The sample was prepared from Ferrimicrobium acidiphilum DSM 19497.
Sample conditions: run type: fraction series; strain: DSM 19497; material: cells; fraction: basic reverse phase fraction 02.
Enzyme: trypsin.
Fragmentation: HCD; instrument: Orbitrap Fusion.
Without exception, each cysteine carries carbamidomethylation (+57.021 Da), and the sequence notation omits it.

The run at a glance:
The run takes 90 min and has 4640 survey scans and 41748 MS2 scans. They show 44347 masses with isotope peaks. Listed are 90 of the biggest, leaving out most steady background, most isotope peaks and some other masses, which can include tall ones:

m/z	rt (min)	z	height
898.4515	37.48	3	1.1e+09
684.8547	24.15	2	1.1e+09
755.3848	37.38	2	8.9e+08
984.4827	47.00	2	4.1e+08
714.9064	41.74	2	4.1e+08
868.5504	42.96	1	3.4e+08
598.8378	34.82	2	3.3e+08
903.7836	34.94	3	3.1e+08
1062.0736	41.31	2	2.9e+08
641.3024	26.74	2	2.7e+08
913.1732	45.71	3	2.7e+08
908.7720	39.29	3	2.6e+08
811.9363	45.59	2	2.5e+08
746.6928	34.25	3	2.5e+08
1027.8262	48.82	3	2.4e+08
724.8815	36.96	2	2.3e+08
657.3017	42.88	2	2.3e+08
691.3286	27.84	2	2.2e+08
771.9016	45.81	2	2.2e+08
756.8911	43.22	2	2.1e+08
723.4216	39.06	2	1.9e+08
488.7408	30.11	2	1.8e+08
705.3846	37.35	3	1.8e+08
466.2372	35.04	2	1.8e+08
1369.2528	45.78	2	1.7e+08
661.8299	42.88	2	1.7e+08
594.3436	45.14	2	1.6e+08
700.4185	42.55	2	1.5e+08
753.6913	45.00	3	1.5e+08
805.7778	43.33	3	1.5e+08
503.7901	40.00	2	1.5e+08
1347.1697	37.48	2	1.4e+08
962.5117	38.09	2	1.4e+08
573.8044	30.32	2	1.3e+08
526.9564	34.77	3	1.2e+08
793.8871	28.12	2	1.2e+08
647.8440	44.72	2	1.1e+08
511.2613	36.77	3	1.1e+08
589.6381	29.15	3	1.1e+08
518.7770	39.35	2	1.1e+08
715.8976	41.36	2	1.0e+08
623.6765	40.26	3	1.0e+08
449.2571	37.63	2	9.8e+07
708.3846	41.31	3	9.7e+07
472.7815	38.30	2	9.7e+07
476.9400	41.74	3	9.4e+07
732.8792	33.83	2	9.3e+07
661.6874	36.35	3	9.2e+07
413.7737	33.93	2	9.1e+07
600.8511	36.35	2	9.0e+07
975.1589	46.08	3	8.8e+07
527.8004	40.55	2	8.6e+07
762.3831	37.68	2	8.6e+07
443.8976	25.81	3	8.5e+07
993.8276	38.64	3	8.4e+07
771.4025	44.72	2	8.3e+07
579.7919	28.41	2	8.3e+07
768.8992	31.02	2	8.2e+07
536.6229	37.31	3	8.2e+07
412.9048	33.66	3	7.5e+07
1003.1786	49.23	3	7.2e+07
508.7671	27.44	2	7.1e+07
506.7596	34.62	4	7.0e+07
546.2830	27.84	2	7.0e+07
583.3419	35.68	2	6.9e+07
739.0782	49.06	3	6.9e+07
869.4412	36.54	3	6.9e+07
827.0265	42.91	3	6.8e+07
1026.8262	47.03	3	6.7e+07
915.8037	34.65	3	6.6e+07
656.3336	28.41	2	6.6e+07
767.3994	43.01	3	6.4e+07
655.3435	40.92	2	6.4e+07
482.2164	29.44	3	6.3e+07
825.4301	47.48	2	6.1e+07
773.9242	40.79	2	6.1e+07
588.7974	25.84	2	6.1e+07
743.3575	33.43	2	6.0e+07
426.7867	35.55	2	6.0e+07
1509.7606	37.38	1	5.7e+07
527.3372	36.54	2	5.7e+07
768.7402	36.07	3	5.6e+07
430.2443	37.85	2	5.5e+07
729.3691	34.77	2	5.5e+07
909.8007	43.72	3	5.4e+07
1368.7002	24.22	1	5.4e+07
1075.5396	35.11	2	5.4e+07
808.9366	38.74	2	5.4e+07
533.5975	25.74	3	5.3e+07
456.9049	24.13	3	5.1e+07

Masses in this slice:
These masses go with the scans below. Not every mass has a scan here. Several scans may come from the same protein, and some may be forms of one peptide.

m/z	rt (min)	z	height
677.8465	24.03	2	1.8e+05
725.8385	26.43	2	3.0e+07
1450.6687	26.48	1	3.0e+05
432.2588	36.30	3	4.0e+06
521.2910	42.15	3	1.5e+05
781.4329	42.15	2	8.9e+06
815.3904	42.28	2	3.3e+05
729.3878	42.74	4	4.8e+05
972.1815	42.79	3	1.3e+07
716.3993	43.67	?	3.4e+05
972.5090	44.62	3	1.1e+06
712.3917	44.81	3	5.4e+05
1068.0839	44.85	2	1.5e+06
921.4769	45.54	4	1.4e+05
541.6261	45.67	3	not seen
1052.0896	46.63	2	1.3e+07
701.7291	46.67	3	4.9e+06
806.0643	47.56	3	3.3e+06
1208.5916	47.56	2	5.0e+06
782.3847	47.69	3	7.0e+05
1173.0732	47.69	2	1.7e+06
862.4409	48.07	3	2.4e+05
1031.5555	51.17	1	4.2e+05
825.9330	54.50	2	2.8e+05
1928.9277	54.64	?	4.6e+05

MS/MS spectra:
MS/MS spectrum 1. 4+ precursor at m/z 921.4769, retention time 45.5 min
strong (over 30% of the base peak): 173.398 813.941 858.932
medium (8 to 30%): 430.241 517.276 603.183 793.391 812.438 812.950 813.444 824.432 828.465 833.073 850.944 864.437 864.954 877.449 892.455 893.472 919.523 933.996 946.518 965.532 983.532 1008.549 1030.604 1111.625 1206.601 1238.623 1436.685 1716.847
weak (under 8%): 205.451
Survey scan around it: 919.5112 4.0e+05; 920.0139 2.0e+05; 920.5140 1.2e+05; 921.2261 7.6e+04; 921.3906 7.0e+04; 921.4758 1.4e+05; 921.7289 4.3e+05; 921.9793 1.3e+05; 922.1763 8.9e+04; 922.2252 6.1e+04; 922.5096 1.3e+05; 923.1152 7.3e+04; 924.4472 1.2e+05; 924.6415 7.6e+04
Peptide call: GRPVASPSLAVSSTGEWALVPLAGGN[+0.9840]SQVVEFSPTGR with an M+1 precursor (prob. 55%) / none of these (prob. 45%)
Source protein: Lipoprotein LpqB (FEAC_19450, A0A0D8FST7), if the peptide is right
Peak labels: 430.241 [y4] | 517.276 [y5 +S] | 793.391 [y7 +EF] | 892.455 [y8 +V] | 1206.601 [y11 +SQV] | 1716.847 [y17] | 858.932 [y17++] | 877.449 [b18++] | 933.996 [b19++ +L] | 983.532 [b20++ +V] | 1238.623 [b26++]

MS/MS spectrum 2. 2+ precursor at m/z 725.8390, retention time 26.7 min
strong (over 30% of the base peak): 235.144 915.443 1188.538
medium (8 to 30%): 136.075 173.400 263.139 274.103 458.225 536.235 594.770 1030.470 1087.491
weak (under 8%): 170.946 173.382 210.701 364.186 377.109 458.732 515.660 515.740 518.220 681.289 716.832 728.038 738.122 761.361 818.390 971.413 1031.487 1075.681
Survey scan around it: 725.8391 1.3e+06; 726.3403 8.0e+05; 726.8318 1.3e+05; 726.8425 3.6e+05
Peptide call: YVTGDPGGIDEEAK (prob. 90%)
Source protein: Glutathione-independent formaldehyde dehydrogenase (fdhA, A0A0D8FW21)
Peak labels: 761.361 [y7] | 818.390 [y8 +G] | 915.443 [y9 +P] | 458.225 [y9++] | 1030.470 [y10 +D] | 515.740 [y10++] | 1087.491 [y11 +G] | 1188.538 [y12 +T] | 594.770 [y12++] | 263.139 [b2 +YV] | 364.186 [b3 +T] | 536.235 [b5 +GD] | 518.220 [b5-H2O] | 235.144 [a2] | 716.832 [parent-H2O++] | 274.103 [internal-TGD] | 136.075 [Imm-Y]

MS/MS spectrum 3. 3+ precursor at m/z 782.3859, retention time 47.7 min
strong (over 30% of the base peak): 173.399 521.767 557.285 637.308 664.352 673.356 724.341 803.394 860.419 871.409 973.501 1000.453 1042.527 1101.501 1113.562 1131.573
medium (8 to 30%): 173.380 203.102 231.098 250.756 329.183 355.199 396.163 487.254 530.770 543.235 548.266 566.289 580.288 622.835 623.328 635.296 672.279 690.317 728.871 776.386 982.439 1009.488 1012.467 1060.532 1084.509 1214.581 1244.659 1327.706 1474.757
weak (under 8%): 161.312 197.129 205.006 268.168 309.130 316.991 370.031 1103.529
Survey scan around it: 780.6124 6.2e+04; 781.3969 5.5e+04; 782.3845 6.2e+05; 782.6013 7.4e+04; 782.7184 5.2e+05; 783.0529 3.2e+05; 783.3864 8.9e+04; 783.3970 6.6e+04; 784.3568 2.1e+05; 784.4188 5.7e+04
Peptide call: APSGTEFLGLSALTEFSGGGHPAAA (prob. 98%)
Source protein: Lipoprotein LpqB (FEAC_19450, A0A0D8FST7)
Peak labels: 329.183 [y4] | 580.288 [y7 +GGH] | 637.308 [y8 +G] | 724.341 [y9 +S] | 871.409 [y10 +F] | 1000.453 [y11 +E] | 1101.501 [y12 +T] | 1214.581 [y13 +L] | 690.317 [b7] | 803.394 [b8 +L] | 860.419 [b9 +G] | 973.501 [b10 +L] | 1060.532 [b11 +S] | 1131.573 [b12 +A] | 1244.659 [b13 +L] | 1474.757 [b15 +TE] | 982.439 [y11-H2O] | 1042.527 [b11-H2O] | 1113.562 [b12-H2O] | 1327.706 [b14-H2O] | 776.386 [parent-H2O+++] | 203.102 [internal-TE-CO] | 231.098 [internal-TE] | 309.130 [internal-GGGH]

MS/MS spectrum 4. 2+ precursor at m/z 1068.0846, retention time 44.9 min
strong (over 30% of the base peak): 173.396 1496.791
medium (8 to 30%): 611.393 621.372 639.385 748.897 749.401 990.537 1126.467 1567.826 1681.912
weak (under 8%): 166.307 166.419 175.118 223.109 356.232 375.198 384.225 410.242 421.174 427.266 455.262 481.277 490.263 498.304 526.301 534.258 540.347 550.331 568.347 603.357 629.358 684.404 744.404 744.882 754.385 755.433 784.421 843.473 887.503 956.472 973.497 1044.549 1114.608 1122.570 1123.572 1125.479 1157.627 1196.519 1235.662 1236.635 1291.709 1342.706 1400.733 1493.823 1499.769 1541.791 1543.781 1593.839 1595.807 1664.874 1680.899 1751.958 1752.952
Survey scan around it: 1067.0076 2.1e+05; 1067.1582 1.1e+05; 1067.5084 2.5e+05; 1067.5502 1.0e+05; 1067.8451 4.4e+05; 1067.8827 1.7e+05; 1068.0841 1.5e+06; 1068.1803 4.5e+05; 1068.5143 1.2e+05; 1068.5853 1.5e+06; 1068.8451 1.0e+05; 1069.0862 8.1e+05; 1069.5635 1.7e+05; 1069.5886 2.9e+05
Peptide call: GGVGLALAPGGQIAW[+31.9898]APVIAER (prob. 90%)
Source protein: Lipoprotein LpqB (FEAC_19450, A0A0D8FST7)
Peak labels: 175.118 [y1 +R] | 375.198 [y3 +AE] | 684.404 [y6 +PVI] | 755.433 [y7 +A] | 973.497 [y8 +W[+31.9898]] | 1044.549 [y9 +A] | 1157.627 [y10 +I] | 1342.706 [y12 +GQ] | 1496.791 [y14 +PG] | 748.897 [y14++] | 1567.826 [y15 +A] | 784.421 [y15++] | 1680.899 [y16 +L] | 1751.958 [y17 +A] | 384.225 [b5] | 455.262 [b6 +A] | 568.347 [b7 +L] | 639.385 [b8 +A] | 956.472 [y8-NH3] | 550.331 [b7-H2O] | 621.372 [b8-H2O] | 356.232 [a5] | 427.266 [a6] | 540.347 [a7] | 611.393 [a8] | 749.401 [y14++ M+1] | 1681.912 [y16 M+1] | 1752.952 [y17 M+1]

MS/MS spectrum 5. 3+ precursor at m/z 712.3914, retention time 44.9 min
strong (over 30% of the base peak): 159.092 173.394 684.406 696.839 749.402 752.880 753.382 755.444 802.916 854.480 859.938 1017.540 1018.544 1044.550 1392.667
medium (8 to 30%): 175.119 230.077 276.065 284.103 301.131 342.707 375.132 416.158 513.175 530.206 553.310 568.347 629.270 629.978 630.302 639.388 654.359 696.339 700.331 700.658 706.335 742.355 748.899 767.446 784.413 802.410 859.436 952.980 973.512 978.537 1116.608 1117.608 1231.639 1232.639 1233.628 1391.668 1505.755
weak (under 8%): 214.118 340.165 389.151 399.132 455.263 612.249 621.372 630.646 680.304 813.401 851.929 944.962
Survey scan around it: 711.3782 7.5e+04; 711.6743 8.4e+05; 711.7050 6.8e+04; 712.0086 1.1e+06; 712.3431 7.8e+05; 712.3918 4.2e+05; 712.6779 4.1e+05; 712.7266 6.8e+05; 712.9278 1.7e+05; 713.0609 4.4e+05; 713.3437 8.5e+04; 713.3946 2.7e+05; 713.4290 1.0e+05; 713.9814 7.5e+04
Peptide call: GGVGLALAPGGQIAW[+31.9898]APVIAER (prob. 40%) / none of these (prob. 60%)
Source protein: Lipoprotein LpqB (FEAC_19450, A0A0D8FST7), if the peptide is right
Peak labels: 175.119 [y1 +R] | 684.406 [y6] | 342.707 [y6++] | 755.444 [y7 +A] | 973.512 [y8 +W[+31.9898]] | 1044.550 [y9 +A] | 748.899 [y14++] | 784.413 [y15++ +A] | 214.118 [b3 +GGV] | 455.263 [b6 +GLA] | 568.347 [b7 +L] | 639.388 [b8 +A] | 978.537 [b12] | 621.372 [b8-H2O] | 340.165 [internal-PGGQ] | 159.092 [Imm-W] | 749.402 [y14++ M+1]

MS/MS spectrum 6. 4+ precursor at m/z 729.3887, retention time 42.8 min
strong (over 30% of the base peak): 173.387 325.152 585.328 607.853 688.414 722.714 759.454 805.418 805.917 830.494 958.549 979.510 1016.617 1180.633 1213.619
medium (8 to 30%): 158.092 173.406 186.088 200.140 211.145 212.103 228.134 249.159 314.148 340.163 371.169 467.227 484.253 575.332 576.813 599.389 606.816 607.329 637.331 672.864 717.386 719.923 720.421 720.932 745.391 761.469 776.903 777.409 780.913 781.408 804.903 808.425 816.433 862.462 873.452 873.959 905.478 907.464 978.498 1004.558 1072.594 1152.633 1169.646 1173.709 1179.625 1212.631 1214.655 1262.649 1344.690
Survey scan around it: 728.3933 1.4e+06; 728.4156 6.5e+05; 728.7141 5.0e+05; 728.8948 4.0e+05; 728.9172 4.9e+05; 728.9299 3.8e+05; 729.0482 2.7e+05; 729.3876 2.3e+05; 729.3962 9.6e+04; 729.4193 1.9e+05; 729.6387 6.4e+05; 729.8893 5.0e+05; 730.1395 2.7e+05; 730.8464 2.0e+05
Peptide call: NAQGIGISN[+0.9840]GGHALVVAANPNQAAITLWR (prob. 80%) / none of these (prob. 20%)
Source protein: Lipoprotein LpqB (FEAC_19450, A0A0D8FST7), if the peptide is right
Peak labels: 575.332 [y4] | 688.414 [y5 +I] | 759.454 [y6 +A] | 830.494 [y7 +A] | 958.549 [y8 +Q] | 1072.594 [y9 +N] | 1169.646 [y10 +P] | 585.328 [y10++] | 186.088 [b2 +NA] | 314.148 [b3 +Q] | 371.169 [b4 +G] | 484.253 [b5 +I] | 745.391 [b16++] | 780.913 [b17++ +A] | 816.433 [b18++ +A] | 873.452 [b19++ +N] | 576.813 [y10-NH3++] | 467.227 [b5-NH3] | 637.331 [b7-NH3] | 1212.631 [b26-NH3++] | 158.092 [a2] | 228.134 [internal-GIG] | 340.163 [internal-PNQ] | 781.408 [b17++ M+1] | 873.959 [b19++ M+1]

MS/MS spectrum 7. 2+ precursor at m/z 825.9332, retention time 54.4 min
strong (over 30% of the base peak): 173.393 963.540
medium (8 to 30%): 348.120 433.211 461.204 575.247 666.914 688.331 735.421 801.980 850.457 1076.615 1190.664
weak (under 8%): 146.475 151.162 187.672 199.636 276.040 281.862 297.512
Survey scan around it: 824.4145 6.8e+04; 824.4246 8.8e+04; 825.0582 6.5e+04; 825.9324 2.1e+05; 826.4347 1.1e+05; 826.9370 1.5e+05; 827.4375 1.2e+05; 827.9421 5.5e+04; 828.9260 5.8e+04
Peptide call: [+27.9949]-FGDINILDSSLLTSK (prob. 40%) / none of these (prob. 60%)
Source protein: Uncharacterized protein (FEAC_18960, A0A0D8FVY4), if the peptide is right
Peak labels: 735.421 [y7] | 850.457 [y8 +D] | 963.540 [y9 +L] | 1076.615 [y10 +I] | 1190.664 [y11 +N] | 348.120 [b3 +[+27.9949]-FGD] | 461.204 [b4 +I] | 575.247 [b5 +N] | 688.331 [b6 +I] | 433.211 [a4]

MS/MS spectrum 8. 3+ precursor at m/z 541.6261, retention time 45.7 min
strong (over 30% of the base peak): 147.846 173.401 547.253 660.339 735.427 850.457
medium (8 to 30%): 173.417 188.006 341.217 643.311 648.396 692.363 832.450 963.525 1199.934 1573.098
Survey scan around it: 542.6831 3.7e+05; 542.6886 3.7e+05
Peptide call: FGDINILDSSLLTSK (prob. 90%)
Source protein: Uncharacterized protein (FEAC_18960, A0A0D8FVY4)
Peak labels: 648.396 [y6] | 735.427 [y7 +S] | 850.457 [y8 +D] | 547.253 [b5] | 660.339 [b6 +I] | 832.450 [y8-H2O] | 643.311 [b6-NH3] | 341.217 [internal-INI]

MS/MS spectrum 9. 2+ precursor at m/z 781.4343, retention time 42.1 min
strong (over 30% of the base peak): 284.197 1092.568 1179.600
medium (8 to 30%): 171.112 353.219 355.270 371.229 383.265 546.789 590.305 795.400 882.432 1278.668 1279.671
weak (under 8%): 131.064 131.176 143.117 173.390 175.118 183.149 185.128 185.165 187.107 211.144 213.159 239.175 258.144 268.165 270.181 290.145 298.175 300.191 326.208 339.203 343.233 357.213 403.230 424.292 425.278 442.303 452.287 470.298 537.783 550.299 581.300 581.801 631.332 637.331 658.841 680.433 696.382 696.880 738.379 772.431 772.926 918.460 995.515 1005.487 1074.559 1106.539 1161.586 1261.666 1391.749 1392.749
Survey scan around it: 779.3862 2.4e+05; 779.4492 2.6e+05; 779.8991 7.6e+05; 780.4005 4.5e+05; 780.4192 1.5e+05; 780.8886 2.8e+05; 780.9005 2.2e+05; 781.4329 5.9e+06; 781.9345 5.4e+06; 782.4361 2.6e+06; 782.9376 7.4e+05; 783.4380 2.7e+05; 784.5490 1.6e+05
Peptide call: VALVSPLSGTSFIDR (prob. 99%)
Source protein: Lipoprotein LpqB (FEAC_19450, A0A0D8FST7)
Peak labels: 175.118 [y1 +R] | 290.145 [y2 +D] | 403.230 [y3 +I] | 550.299 [y4 +F] | 637.331 [y5 +S] | 738.379 [y6 +T] | 795.400 [y7 +G] | 882.432 [y8 +S] | 995.515 [y9 +L] | 1092.568 [y10 +P] | 546.789 [y10++] | 1179.600 [y11 +S] | 590.305 [y11++] | 1278.668 [y12 +V] | 1391.749 [y13 +L] | 696.382 [y13++] | 171.112 [b2 +VA] | 284.197 [b3 +L] | 383.265 [b4 +V] | 470.298 [b5 +S] | 680.433 [b7 +PL] | 1074.559 [y10-H2O] | 537.783 [y10-H2O++] | 1161.586 [y11-H2O] | 581.300 [y11-H2O++] | 452.287 [b5-H2O] | 143.117 [a2] | 355.270 [a4] | 442.303 [a5] | 772.431 [parent-H2O++] | 772.926 [parent-NH3++] | 183.149 [internal-PL-CO] | 185.128 [internal-AL] | 185.165 [internal-LV-CO] | 187.107 [internal-VS] | 211.144 [internal-PL] | 213.159 [internal-LV] | 258.144 [internal-LSG] | 298.175 [internal-SPL] | 300.191 [internal-LVS] | 371.229 [internal-ALVS] | 581.801 [y11-H2O++ M+1] | 696.880 [y13++ M+1] | 1279.671 [y12 M+1] | 1392.749 [y13 M+1]

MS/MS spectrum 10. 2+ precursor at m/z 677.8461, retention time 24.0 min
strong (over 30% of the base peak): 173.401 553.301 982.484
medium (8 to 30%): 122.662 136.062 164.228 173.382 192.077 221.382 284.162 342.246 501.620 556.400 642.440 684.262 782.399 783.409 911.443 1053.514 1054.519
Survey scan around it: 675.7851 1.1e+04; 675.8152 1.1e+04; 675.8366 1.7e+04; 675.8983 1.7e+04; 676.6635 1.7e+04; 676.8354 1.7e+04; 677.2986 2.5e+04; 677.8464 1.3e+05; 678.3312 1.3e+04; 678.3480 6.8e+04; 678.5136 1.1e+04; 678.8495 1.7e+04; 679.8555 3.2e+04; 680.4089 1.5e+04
Peptide call: TSLAATYNDIASK (prob. 90%)
Source protein: Hyaluronan synthase (hyaD1, A0A0D8FVD0)
Peak labels: 911.443 [y8] | 982.484 [y9 +A] | 1053.514 [y10 +A] | 284.162 [b3-H2O] | 1054.519 [y10 M+1]

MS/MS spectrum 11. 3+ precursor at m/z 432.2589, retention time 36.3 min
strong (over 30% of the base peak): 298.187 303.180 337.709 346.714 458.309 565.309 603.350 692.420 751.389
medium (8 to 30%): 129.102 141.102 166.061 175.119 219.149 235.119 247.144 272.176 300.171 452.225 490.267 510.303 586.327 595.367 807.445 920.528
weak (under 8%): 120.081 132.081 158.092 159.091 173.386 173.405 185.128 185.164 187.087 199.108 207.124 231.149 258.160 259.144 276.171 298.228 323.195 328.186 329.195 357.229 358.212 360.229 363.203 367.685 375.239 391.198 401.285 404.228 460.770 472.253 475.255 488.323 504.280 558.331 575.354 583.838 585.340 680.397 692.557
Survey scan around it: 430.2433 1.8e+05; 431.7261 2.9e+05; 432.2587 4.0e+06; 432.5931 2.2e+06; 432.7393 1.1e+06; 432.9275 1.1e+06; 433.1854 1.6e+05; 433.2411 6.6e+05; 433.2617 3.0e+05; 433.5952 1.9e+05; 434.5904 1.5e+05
Peptide call: KFVLDPHGLLR (prob. 99%)
Source protein: Glutathione-independent formaldehyde dehydrogenase (fdhA, A0A0D8FW21)
Peak labels: 175.119 [y1 +R] | 401.285 [y3 +LL] | 458.309 [y4 +G] | 595.367 [y5 +H] | 298.187 [y5++] | 692.420 [y6 +P] | 346.714 [y6++] | 807.445 [y7 +D] | 404.228 [y7++] | 920.528 [y8 +L] | 460.770 [y8++] | 510.303 [y9++ +V] | 583.838 [y10++ +F] | 276.171 [b2 +KF] | 375.239 [b3 +V] | 488.323 [b4 +L] | 603.350 [b5 +D] | 158.092 [y1-NH3] | 258.160 [b2-H2O] | 259.144 [b2-NH3] | 357.229 [b3-H2O] | 358.212 [b3-NH3] | 585.340 [b5-H2O] | 586.327 [b5-NH3] | 575.354 [a5] | 207.124 [internal-PH-CO] | 219.149 [internal-FV-CO] | 235.119 [internal-PH] | 247.144 [internal-FV] | 328.186 [internal-VLD] | 360.229 [internal-FVL] | 475.255 [internal-FVLD] | 120.081 [Imm-F]

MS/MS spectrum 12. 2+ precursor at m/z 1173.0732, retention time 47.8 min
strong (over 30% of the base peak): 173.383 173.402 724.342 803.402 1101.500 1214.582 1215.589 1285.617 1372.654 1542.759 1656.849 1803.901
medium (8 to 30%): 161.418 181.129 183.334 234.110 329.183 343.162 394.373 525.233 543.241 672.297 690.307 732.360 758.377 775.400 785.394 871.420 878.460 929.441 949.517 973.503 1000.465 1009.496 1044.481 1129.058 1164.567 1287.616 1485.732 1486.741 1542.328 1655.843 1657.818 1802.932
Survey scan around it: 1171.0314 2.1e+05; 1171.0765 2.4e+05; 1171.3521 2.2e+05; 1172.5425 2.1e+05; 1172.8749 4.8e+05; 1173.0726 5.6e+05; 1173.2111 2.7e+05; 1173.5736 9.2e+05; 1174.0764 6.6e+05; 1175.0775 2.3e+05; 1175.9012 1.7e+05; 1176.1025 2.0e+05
Same neutral mass as scan 3, at another charge and at about the same time. Recurring here: that scan's b8, b10, y4, y9, y10, y11, y12 and y13.
Peptide call: APSGTEFLGLSALTEFSGGGHPAAA (prob. 99%)
Source protein: Lipoprotein LpqB (FEAC_19450, A0A0D8FST7)
Peak labels: 329.183 [y4] | 724.342 [y9] | 871.420 [y10 +F] | 1000.465 [y11 +E] | 1101.500 [y12 +T] | 1214.582 [y13 +L] | 1285.617 [y14 +A] | 1372.654 [y15 +S] | 1485.732 [y16 +L] | 1542.759 [y17 +G] | 1655.843 [y18 +L] | 1802.932 [y19 +F] | 543.241 [b6] | 690.307 [b7 +F] | 803.402 [b8 +L] | 973.503 [b10 +GL] | 525.233 [b6-H2O] | 672.297 [b7-H2O] | 785.394 [b8-H2O] | 775.400 [a8] | 1164.567 [parent-NH3++] | 343.162 [internal-PSGT] | 1215.589 [y13 M+1] | 1486.741 [y16 M+1] | 1656.849 [y18 M+1]

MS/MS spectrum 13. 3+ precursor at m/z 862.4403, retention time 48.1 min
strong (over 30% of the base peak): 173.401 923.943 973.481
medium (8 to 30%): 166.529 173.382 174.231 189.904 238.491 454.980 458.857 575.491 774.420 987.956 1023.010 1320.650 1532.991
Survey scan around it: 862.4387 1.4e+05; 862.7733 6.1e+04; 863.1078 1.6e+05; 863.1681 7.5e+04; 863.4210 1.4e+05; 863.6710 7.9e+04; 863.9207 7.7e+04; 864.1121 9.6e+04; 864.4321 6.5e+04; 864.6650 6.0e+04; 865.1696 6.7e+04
Peptide call: LLDAQVVGEGFENLTALGLAM[+15.9949]DHR (prob. 60%) / none of these (prob. 40%)
Source protein: UDP-N-acetylmuramoyl-L-alanyl-D-glutamate--2,6-diaminopimelate ligase (murE2, A0A0D8FTN9), if the peptide is right
Peak labels: 923.943 [y17++] | 973.481 [y18++ +V] | 1023.010 [y19++ +V]

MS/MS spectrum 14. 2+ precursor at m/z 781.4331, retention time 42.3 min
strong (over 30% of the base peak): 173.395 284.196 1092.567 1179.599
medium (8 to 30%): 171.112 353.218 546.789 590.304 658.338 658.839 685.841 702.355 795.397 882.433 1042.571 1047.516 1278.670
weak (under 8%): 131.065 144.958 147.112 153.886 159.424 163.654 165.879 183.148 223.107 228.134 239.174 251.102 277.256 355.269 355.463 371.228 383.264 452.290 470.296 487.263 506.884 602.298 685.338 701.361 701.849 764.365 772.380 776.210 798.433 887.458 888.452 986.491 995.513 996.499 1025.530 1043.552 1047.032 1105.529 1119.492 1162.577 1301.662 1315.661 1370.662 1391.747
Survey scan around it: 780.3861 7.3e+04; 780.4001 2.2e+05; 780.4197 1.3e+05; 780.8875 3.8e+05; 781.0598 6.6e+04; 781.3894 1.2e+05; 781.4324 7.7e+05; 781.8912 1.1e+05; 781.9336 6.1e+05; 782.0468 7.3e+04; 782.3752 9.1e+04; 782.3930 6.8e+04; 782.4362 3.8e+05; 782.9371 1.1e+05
The same precursor as scan 9 and at about the same time. Shared peaks include that scan's y8, y9, y10, y10++, y11, y11++, y12 and y13.
Peptide call: VALVSPLSGTSFIDR (prob. 99%)
Source protein: Lipoprotein LpqB (FEAC_19450, A0A0D8FST7)
Peak labels: 795.397 [y7] | 882.433 [y8 +S] | 995.513 [y9 +L] | 1092.567 [y10 +P] | 546.789 [y10++] | 1179.599 [y11 +S] | 590.304 [y11++] | 1278.670 [y12 +V] | 1391.747 [y13 +L] | 171.112 [b2 +VA] | 284.196 [b3 +L] | 383.264 [b4 +V] | 470.296 [b5 +S] | 1162.577 [y11-NH3] | 452.290 [b5-H2O] | 355.269 [a4] | 371.228 [internal-ALVS]

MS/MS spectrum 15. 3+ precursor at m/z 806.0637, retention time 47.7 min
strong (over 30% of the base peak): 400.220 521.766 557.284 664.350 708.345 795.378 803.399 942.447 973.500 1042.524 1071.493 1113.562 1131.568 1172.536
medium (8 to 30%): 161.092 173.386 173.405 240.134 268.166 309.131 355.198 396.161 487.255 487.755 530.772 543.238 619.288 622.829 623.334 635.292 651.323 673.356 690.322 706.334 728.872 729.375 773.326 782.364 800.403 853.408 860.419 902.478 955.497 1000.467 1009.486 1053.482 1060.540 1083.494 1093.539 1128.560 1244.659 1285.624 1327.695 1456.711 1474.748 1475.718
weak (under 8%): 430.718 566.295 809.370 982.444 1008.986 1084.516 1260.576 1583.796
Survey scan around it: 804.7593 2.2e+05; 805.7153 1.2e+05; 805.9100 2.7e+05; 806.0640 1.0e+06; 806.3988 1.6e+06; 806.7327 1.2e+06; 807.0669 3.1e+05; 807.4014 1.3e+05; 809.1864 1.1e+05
Relative to scan 3, the neutral mass is about 71.03 Da heavier. Recurring here: scan 3's b7, b8, b9, b10, b11, b12, b13 and b15. Shifted by that mass: scan 3's y4 to 400.220 (y5 here), y7 to 651.323 (y8 here), y8 to 708.345 (y9 here), y9 to 795.378 (y10 here), y10 to 942.447 (y11 here).
Peptide call: APSGTEFLGLSALTEFSGGGHPAAAA (prob. 90%) / PASGTEFLGLSALTEFSGGGHPAAAA (prob. 10%)
Two adjacent residues could be the other way round.
Source protein: Lipoprotein LpqB (FEAC_19450, A0A0D8FST7)
Peak labels for the first candidate: 161.092 [y2 +AA] | 400.220 [y5 +PAA] | 651.323 [y8 +GGH] | 708.345 [y9 +G] | 795.378 [y10 +S] | 942.447 [y11 +F] | 1071.493 [y12 +E] | 1172.536 [y13 +T] | 1285.624 [y14 +L] | 543.238 [b6] | 690.322 [b7 +F] | 803.399 [b8 +L] | 860.419 [b9 +G] | 973.500 [b10 +L] | 1060.540 [b11 +S] | 1131.568 [b12 +A] | 1244.659 [b13 +L] | 1474.748 [b15 +TE] | 1008.986 [b21++] | 1128.560 [b24++ +PAA] | 1053.482 [y12-H2O] | 955.497 [b10-H2O] | 1042.524 [b11-H2O] | 1113.562 [b12-H2O] | 1327.695 [b14-H2O] | 800.403 [parent-NH3+++] | 240.134 [internal-PAA] | 309.131 [internal-GGGH] | 1009.486 [b21++ M+1]

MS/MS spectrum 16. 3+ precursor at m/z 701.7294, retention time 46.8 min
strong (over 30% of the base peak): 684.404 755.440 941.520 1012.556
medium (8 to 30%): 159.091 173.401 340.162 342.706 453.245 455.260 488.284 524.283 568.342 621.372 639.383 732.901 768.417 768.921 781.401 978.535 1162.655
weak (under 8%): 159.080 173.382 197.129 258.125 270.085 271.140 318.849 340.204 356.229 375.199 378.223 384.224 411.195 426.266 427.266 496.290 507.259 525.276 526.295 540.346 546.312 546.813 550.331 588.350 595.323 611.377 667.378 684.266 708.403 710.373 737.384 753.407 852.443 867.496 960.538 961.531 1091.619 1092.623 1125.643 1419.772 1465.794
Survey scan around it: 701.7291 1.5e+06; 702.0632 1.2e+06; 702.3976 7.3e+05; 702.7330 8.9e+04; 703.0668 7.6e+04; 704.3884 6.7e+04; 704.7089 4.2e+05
Against scan 4, the neutral mass is about 31.99 Da lighter. Recurring here: scan 4's b5, b6, b7, b8, y3, y6 and y7. Shifted by that mass, divided by the ion's charge: that scan's y8 to 941.520, y9 to 1012.556, y10 to 1125.643, y14++ to 732.901, y15++ to 768.417.
Peptide call: GGVGLALAPGGQIAWAPVIAER (prob. 99%)
Source protein: Lipoprotein LpqB (FEAC_19450, A0A0D8FST7)
Peak labels: 375.199 [y3 +AER] | 488.284 [y4 +I] | 684.404 [y6 +PV] | 342.706 [y6++] | 755.440 [y7 +A] | 378.223 [y7++] | 941.520 [y8 +W] | 1012.556 [y9 +A] | 1125.643 [y10 +I] | 732.901 [y14++] | 768.417 [y15++ +A] | 271.140 [b4] | 384.224 [b5 +L] | 455.260 [b6 +A] | 568.342 [b7 +L] | 639.383 [b8 +A] | 978.535 [b12] | 1091.619 [b13 +I] | 1162.655 [b14 +A] | 1419.772 [b16 +WA] | 667.378 [y6-NH3] | 550.331 [b7-H2O] | 621.372 [b8-H2O] | 356.229 [a5] | 427.266 [a6] | 540.346 [a7] | 197.129 [internal-PV] | 258.125 [internal-AW] | 340.162 [internal-PGGQ] | 453.245 [internal-PGGQI] | 524.283 [internal-PGGQIA] | 159.091 [Imm-W] | 768.921 [y15++ M+1] | 1092.623 [b13 M+1]

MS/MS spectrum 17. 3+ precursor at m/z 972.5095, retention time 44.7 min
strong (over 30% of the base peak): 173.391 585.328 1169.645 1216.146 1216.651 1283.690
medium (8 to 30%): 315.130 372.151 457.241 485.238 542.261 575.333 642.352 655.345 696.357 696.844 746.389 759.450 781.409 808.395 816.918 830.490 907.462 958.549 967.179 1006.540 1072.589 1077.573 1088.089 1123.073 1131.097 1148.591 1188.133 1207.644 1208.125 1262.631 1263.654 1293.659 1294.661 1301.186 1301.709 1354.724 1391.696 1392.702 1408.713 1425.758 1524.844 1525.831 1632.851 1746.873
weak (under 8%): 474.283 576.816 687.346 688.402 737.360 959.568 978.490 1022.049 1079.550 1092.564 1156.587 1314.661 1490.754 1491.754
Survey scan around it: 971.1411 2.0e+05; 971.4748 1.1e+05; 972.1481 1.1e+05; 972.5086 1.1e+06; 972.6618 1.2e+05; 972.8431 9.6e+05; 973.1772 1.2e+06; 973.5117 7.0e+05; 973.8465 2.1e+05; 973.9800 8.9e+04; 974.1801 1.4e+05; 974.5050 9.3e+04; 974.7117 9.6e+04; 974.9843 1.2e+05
Peptide call: N[+0.9840]AQGIGISN[+0.9840]GGHALVVAANPNQAAITLWR (prob. 80%) / NAQ[+0.9840]GIGISN[+0.9840]GGHALVVAANPNQAAITLWR (prob. 20%)
The peaks do not settle the modification site.
Source protein: Lipoprotein LpqB (FEAC_19450, A0A0D8FST7)
Peak labels for the first candidate: 474.283 [y3 +LWR] | 575.333 [y4 +T] | 688.402 [y5 +I] | 759.450 [y6 +A] | 830.490 [y7 +A] | 958.549 [y8 +Q] | 1072.589 [y9 +N] | 1169.645 [y10 +P] | 585.328 [y10++] | 1283.690 [y11 +N] | 642.352 [y11++] | 1354.724 [y12 +A] | 1425.758 [y13 +A] | 1524.844 [y14 +V] | 1131.097 [y22++] | 1216.146 [y24++ +GI] | 1301.186 [y26++ +GI] | 315.130 [b3 +N[+0.9840]AQ] | 372.151 [b4 +G] | 485.238 [b5 +I] | 542.261 [b6 +G] | 655.345 [b7 +I] | 1391.696 [b15] | 696.357 [b15++] | 1490.754 [b16 +V] | 781.409 [b17++ +A] | 1632.851 [b18 +A] | 816.918 [b18++] | 1746.873 [b19 +N] | 576.816 [y10-NH3++] | 1408.713 [y13-NH3] | 1207.644 [y24-NH3++] | 687.346 [b15-H2O++] | 737.360 [b16-NH3++] | 808.395 [b18-NH3++] | 457.241 [a5] | 1216.651 [y24++ M+1] | 1392.702 [b15 M+1] | 1491.754 [b16 M+1]

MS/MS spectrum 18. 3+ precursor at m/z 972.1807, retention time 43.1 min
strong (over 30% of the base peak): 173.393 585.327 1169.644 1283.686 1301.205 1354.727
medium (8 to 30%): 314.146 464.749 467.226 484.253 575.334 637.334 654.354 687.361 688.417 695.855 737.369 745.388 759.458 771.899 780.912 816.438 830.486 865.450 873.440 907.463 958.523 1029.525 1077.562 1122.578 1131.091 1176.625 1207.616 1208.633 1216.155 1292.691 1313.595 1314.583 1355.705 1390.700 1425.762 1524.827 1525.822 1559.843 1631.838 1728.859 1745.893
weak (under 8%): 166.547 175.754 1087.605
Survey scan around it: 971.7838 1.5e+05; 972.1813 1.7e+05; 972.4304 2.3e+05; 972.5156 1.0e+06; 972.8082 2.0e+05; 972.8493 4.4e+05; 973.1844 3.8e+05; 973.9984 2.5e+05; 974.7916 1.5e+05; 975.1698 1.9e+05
Peptide call: NAQGIGISN[+0.9840]GGHALVVAANPNQAAITLWR (prob. 75%) / none of these (prob. 25%)
Source protein: Lipoprotein LpqB (FEAC_19450, A0A0D8FST7), if the peptide is right
Peak labels: 575.334 [y4] | 688.417 [y5 +I] | 759.458 [y6 +A] | 830.486 [y7 +A] | 1169.644 [y10 +PNQ] | 585.327 [y10++] | 1283.686 [y11 +N] | 1354.727 [y12 +A] | 1425.762 [y13 +A] | 1524.827 [y14 +V] | 1131.091 [y22++] | 1216.155 [y24++ +GI] | 1301.205 [y26++ +GI] | 314.146 [b3 +NAQ] | 484.253 [b5 +GI] | 654.354 [b7 +GI] | 1390.700 [b15] | 695.855 [b15++] | 745.388 [b16++ +V] | 780.912 [b17++ +A] | 1631.838 [b18 +A] | 816.438 [b18++] | 1745.893 [b19 +N] | 873.440 [b19++] | 1122.578 [y22-NH3++] | 1207.616 [y24-NH3++] | 1292.691 [y26-NH3++] | 467.226 [b5-NH3] | 637.334 [b7-NH3] | 771.899 [b17-H2O++] | 1728.859 [b19-NH3] | 1525.822 [y14 M+1]

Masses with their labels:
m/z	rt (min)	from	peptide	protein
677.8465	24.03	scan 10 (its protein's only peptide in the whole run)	TSLAATYNDIASK	hyaD1 (rests on one peptide)
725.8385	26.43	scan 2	YVTGDPGGIDEEAK	fdhA
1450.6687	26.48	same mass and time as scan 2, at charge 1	YVTGDPGGIDEEAK	fdhA
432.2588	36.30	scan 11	KFVLDPHGLLR	fdhA
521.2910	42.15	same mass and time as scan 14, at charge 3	VALVSPLSGTSFIDR	Lipoprotein LpqB (A0A0D8FST7)
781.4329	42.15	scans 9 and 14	VALVSPLSGTSFIDR	Lipoprotein LpqB (A0A0D8FST7)
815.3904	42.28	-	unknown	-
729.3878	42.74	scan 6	NAQGIGISN[+0.9840]GGHALVVAANPNQAAITLWR (uncertain)	Lipoprotein LpqB (A0A0D8FST7), if the peptide is right
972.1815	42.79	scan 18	NAQGIGISN[+0.9840]GGHALVVAANPNQAAITLWR (uncertain)	Lipoprotein LpqB (A0A0D8FST7), if the peptide is right
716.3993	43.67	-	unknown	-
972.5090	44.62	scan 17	N[+0.9840]AQGIGISN[+0.9840]GGHALVVAANPNQAAITLWR (site uncertain)	Lipoprotein LpqB (A0A0D8FST7)
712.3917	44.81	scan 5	GGVGLALAPGGQIAW[+31.9898]APVIAER (only a guess)	Lipoprotein LpqB (A0A0D8FST7), if the peptide is right
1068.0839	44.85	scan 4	GGVGLALAPGGQIAW[+31.9898]APVIAER	Lipoprotein LpqB (A0A0D8FST7)
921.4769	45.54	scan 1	GRPVASPSLAVSSTGEWALVPLAGGN[+0.9840]SQVVEFSPTGR with an M+1 precursor (uncertain)	Lipoprotein LpqB (A0A0D8FST7), if the peptide is right
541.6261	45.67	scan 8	FGDINILDSSLLTSK	Uncharacterized protein (A0A0D8FVY4)
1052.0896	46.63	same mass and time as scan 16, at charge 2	GGVGLALAPGGQIAWAPVIAER	Lipoprotein LpqB (A0A0D8FST7)
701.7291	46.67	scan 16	GGVGLALAPGGQIAWAPVIAER	Lipoprotein LpqB (A0A0D8FST7)
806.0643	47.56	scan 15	APSGTEFLGLSALTEFSGGGHPAAAA	Lipoprotein LpqB (A0A0D8FST7)
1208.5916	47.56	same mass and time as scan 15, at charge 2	APSGTEFLGLSALTEFSGGGHPAAAA	Lipoprotein LpqB (A0A0D8FST7)
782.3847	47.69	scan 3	APSGTEFLGLSALTEFSGGGHPAAA	Lipoprotein LpqB (A0A0D8FST7)
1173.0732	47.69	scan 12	APSGTEFLGLSALTEFSGGGHPAAA	Lipoprotein LpqB (A0A0D8FST7)
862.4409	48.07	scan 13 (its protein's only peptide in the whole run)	LLDAQVVGEGFENLTALGLAM[+15.9949]DHR (uncertain)	murE2, if the peptide is right (rests on one peptide)
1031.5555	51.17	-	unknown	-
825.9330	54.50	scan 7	[+27.9949]-FGDINILDSSLLTSK (only a guess)	Uncharacterized protein (A0A0D8FVY4), if the peptide is right
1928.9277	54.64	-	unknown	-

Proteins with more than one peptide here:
- Scans 2 and 11: 2 peptides of Glutathione-independent formaldehyde dehydrogenase (fdhA, A0A0D8FW21). These scans cover residues 310-323 and 394-404 of its 405 residues.
- Scans 3, 4, 9, 12, 14, 15, 16 and 17: 5 peptides of Lipoprotein LpqB (FEAC_19450, A0A0D8FST7). These scans cover residues 86-107, 217-257 and 332-360 of its 380 residues. Scans 1, 5, 6 and 18 may belong here too.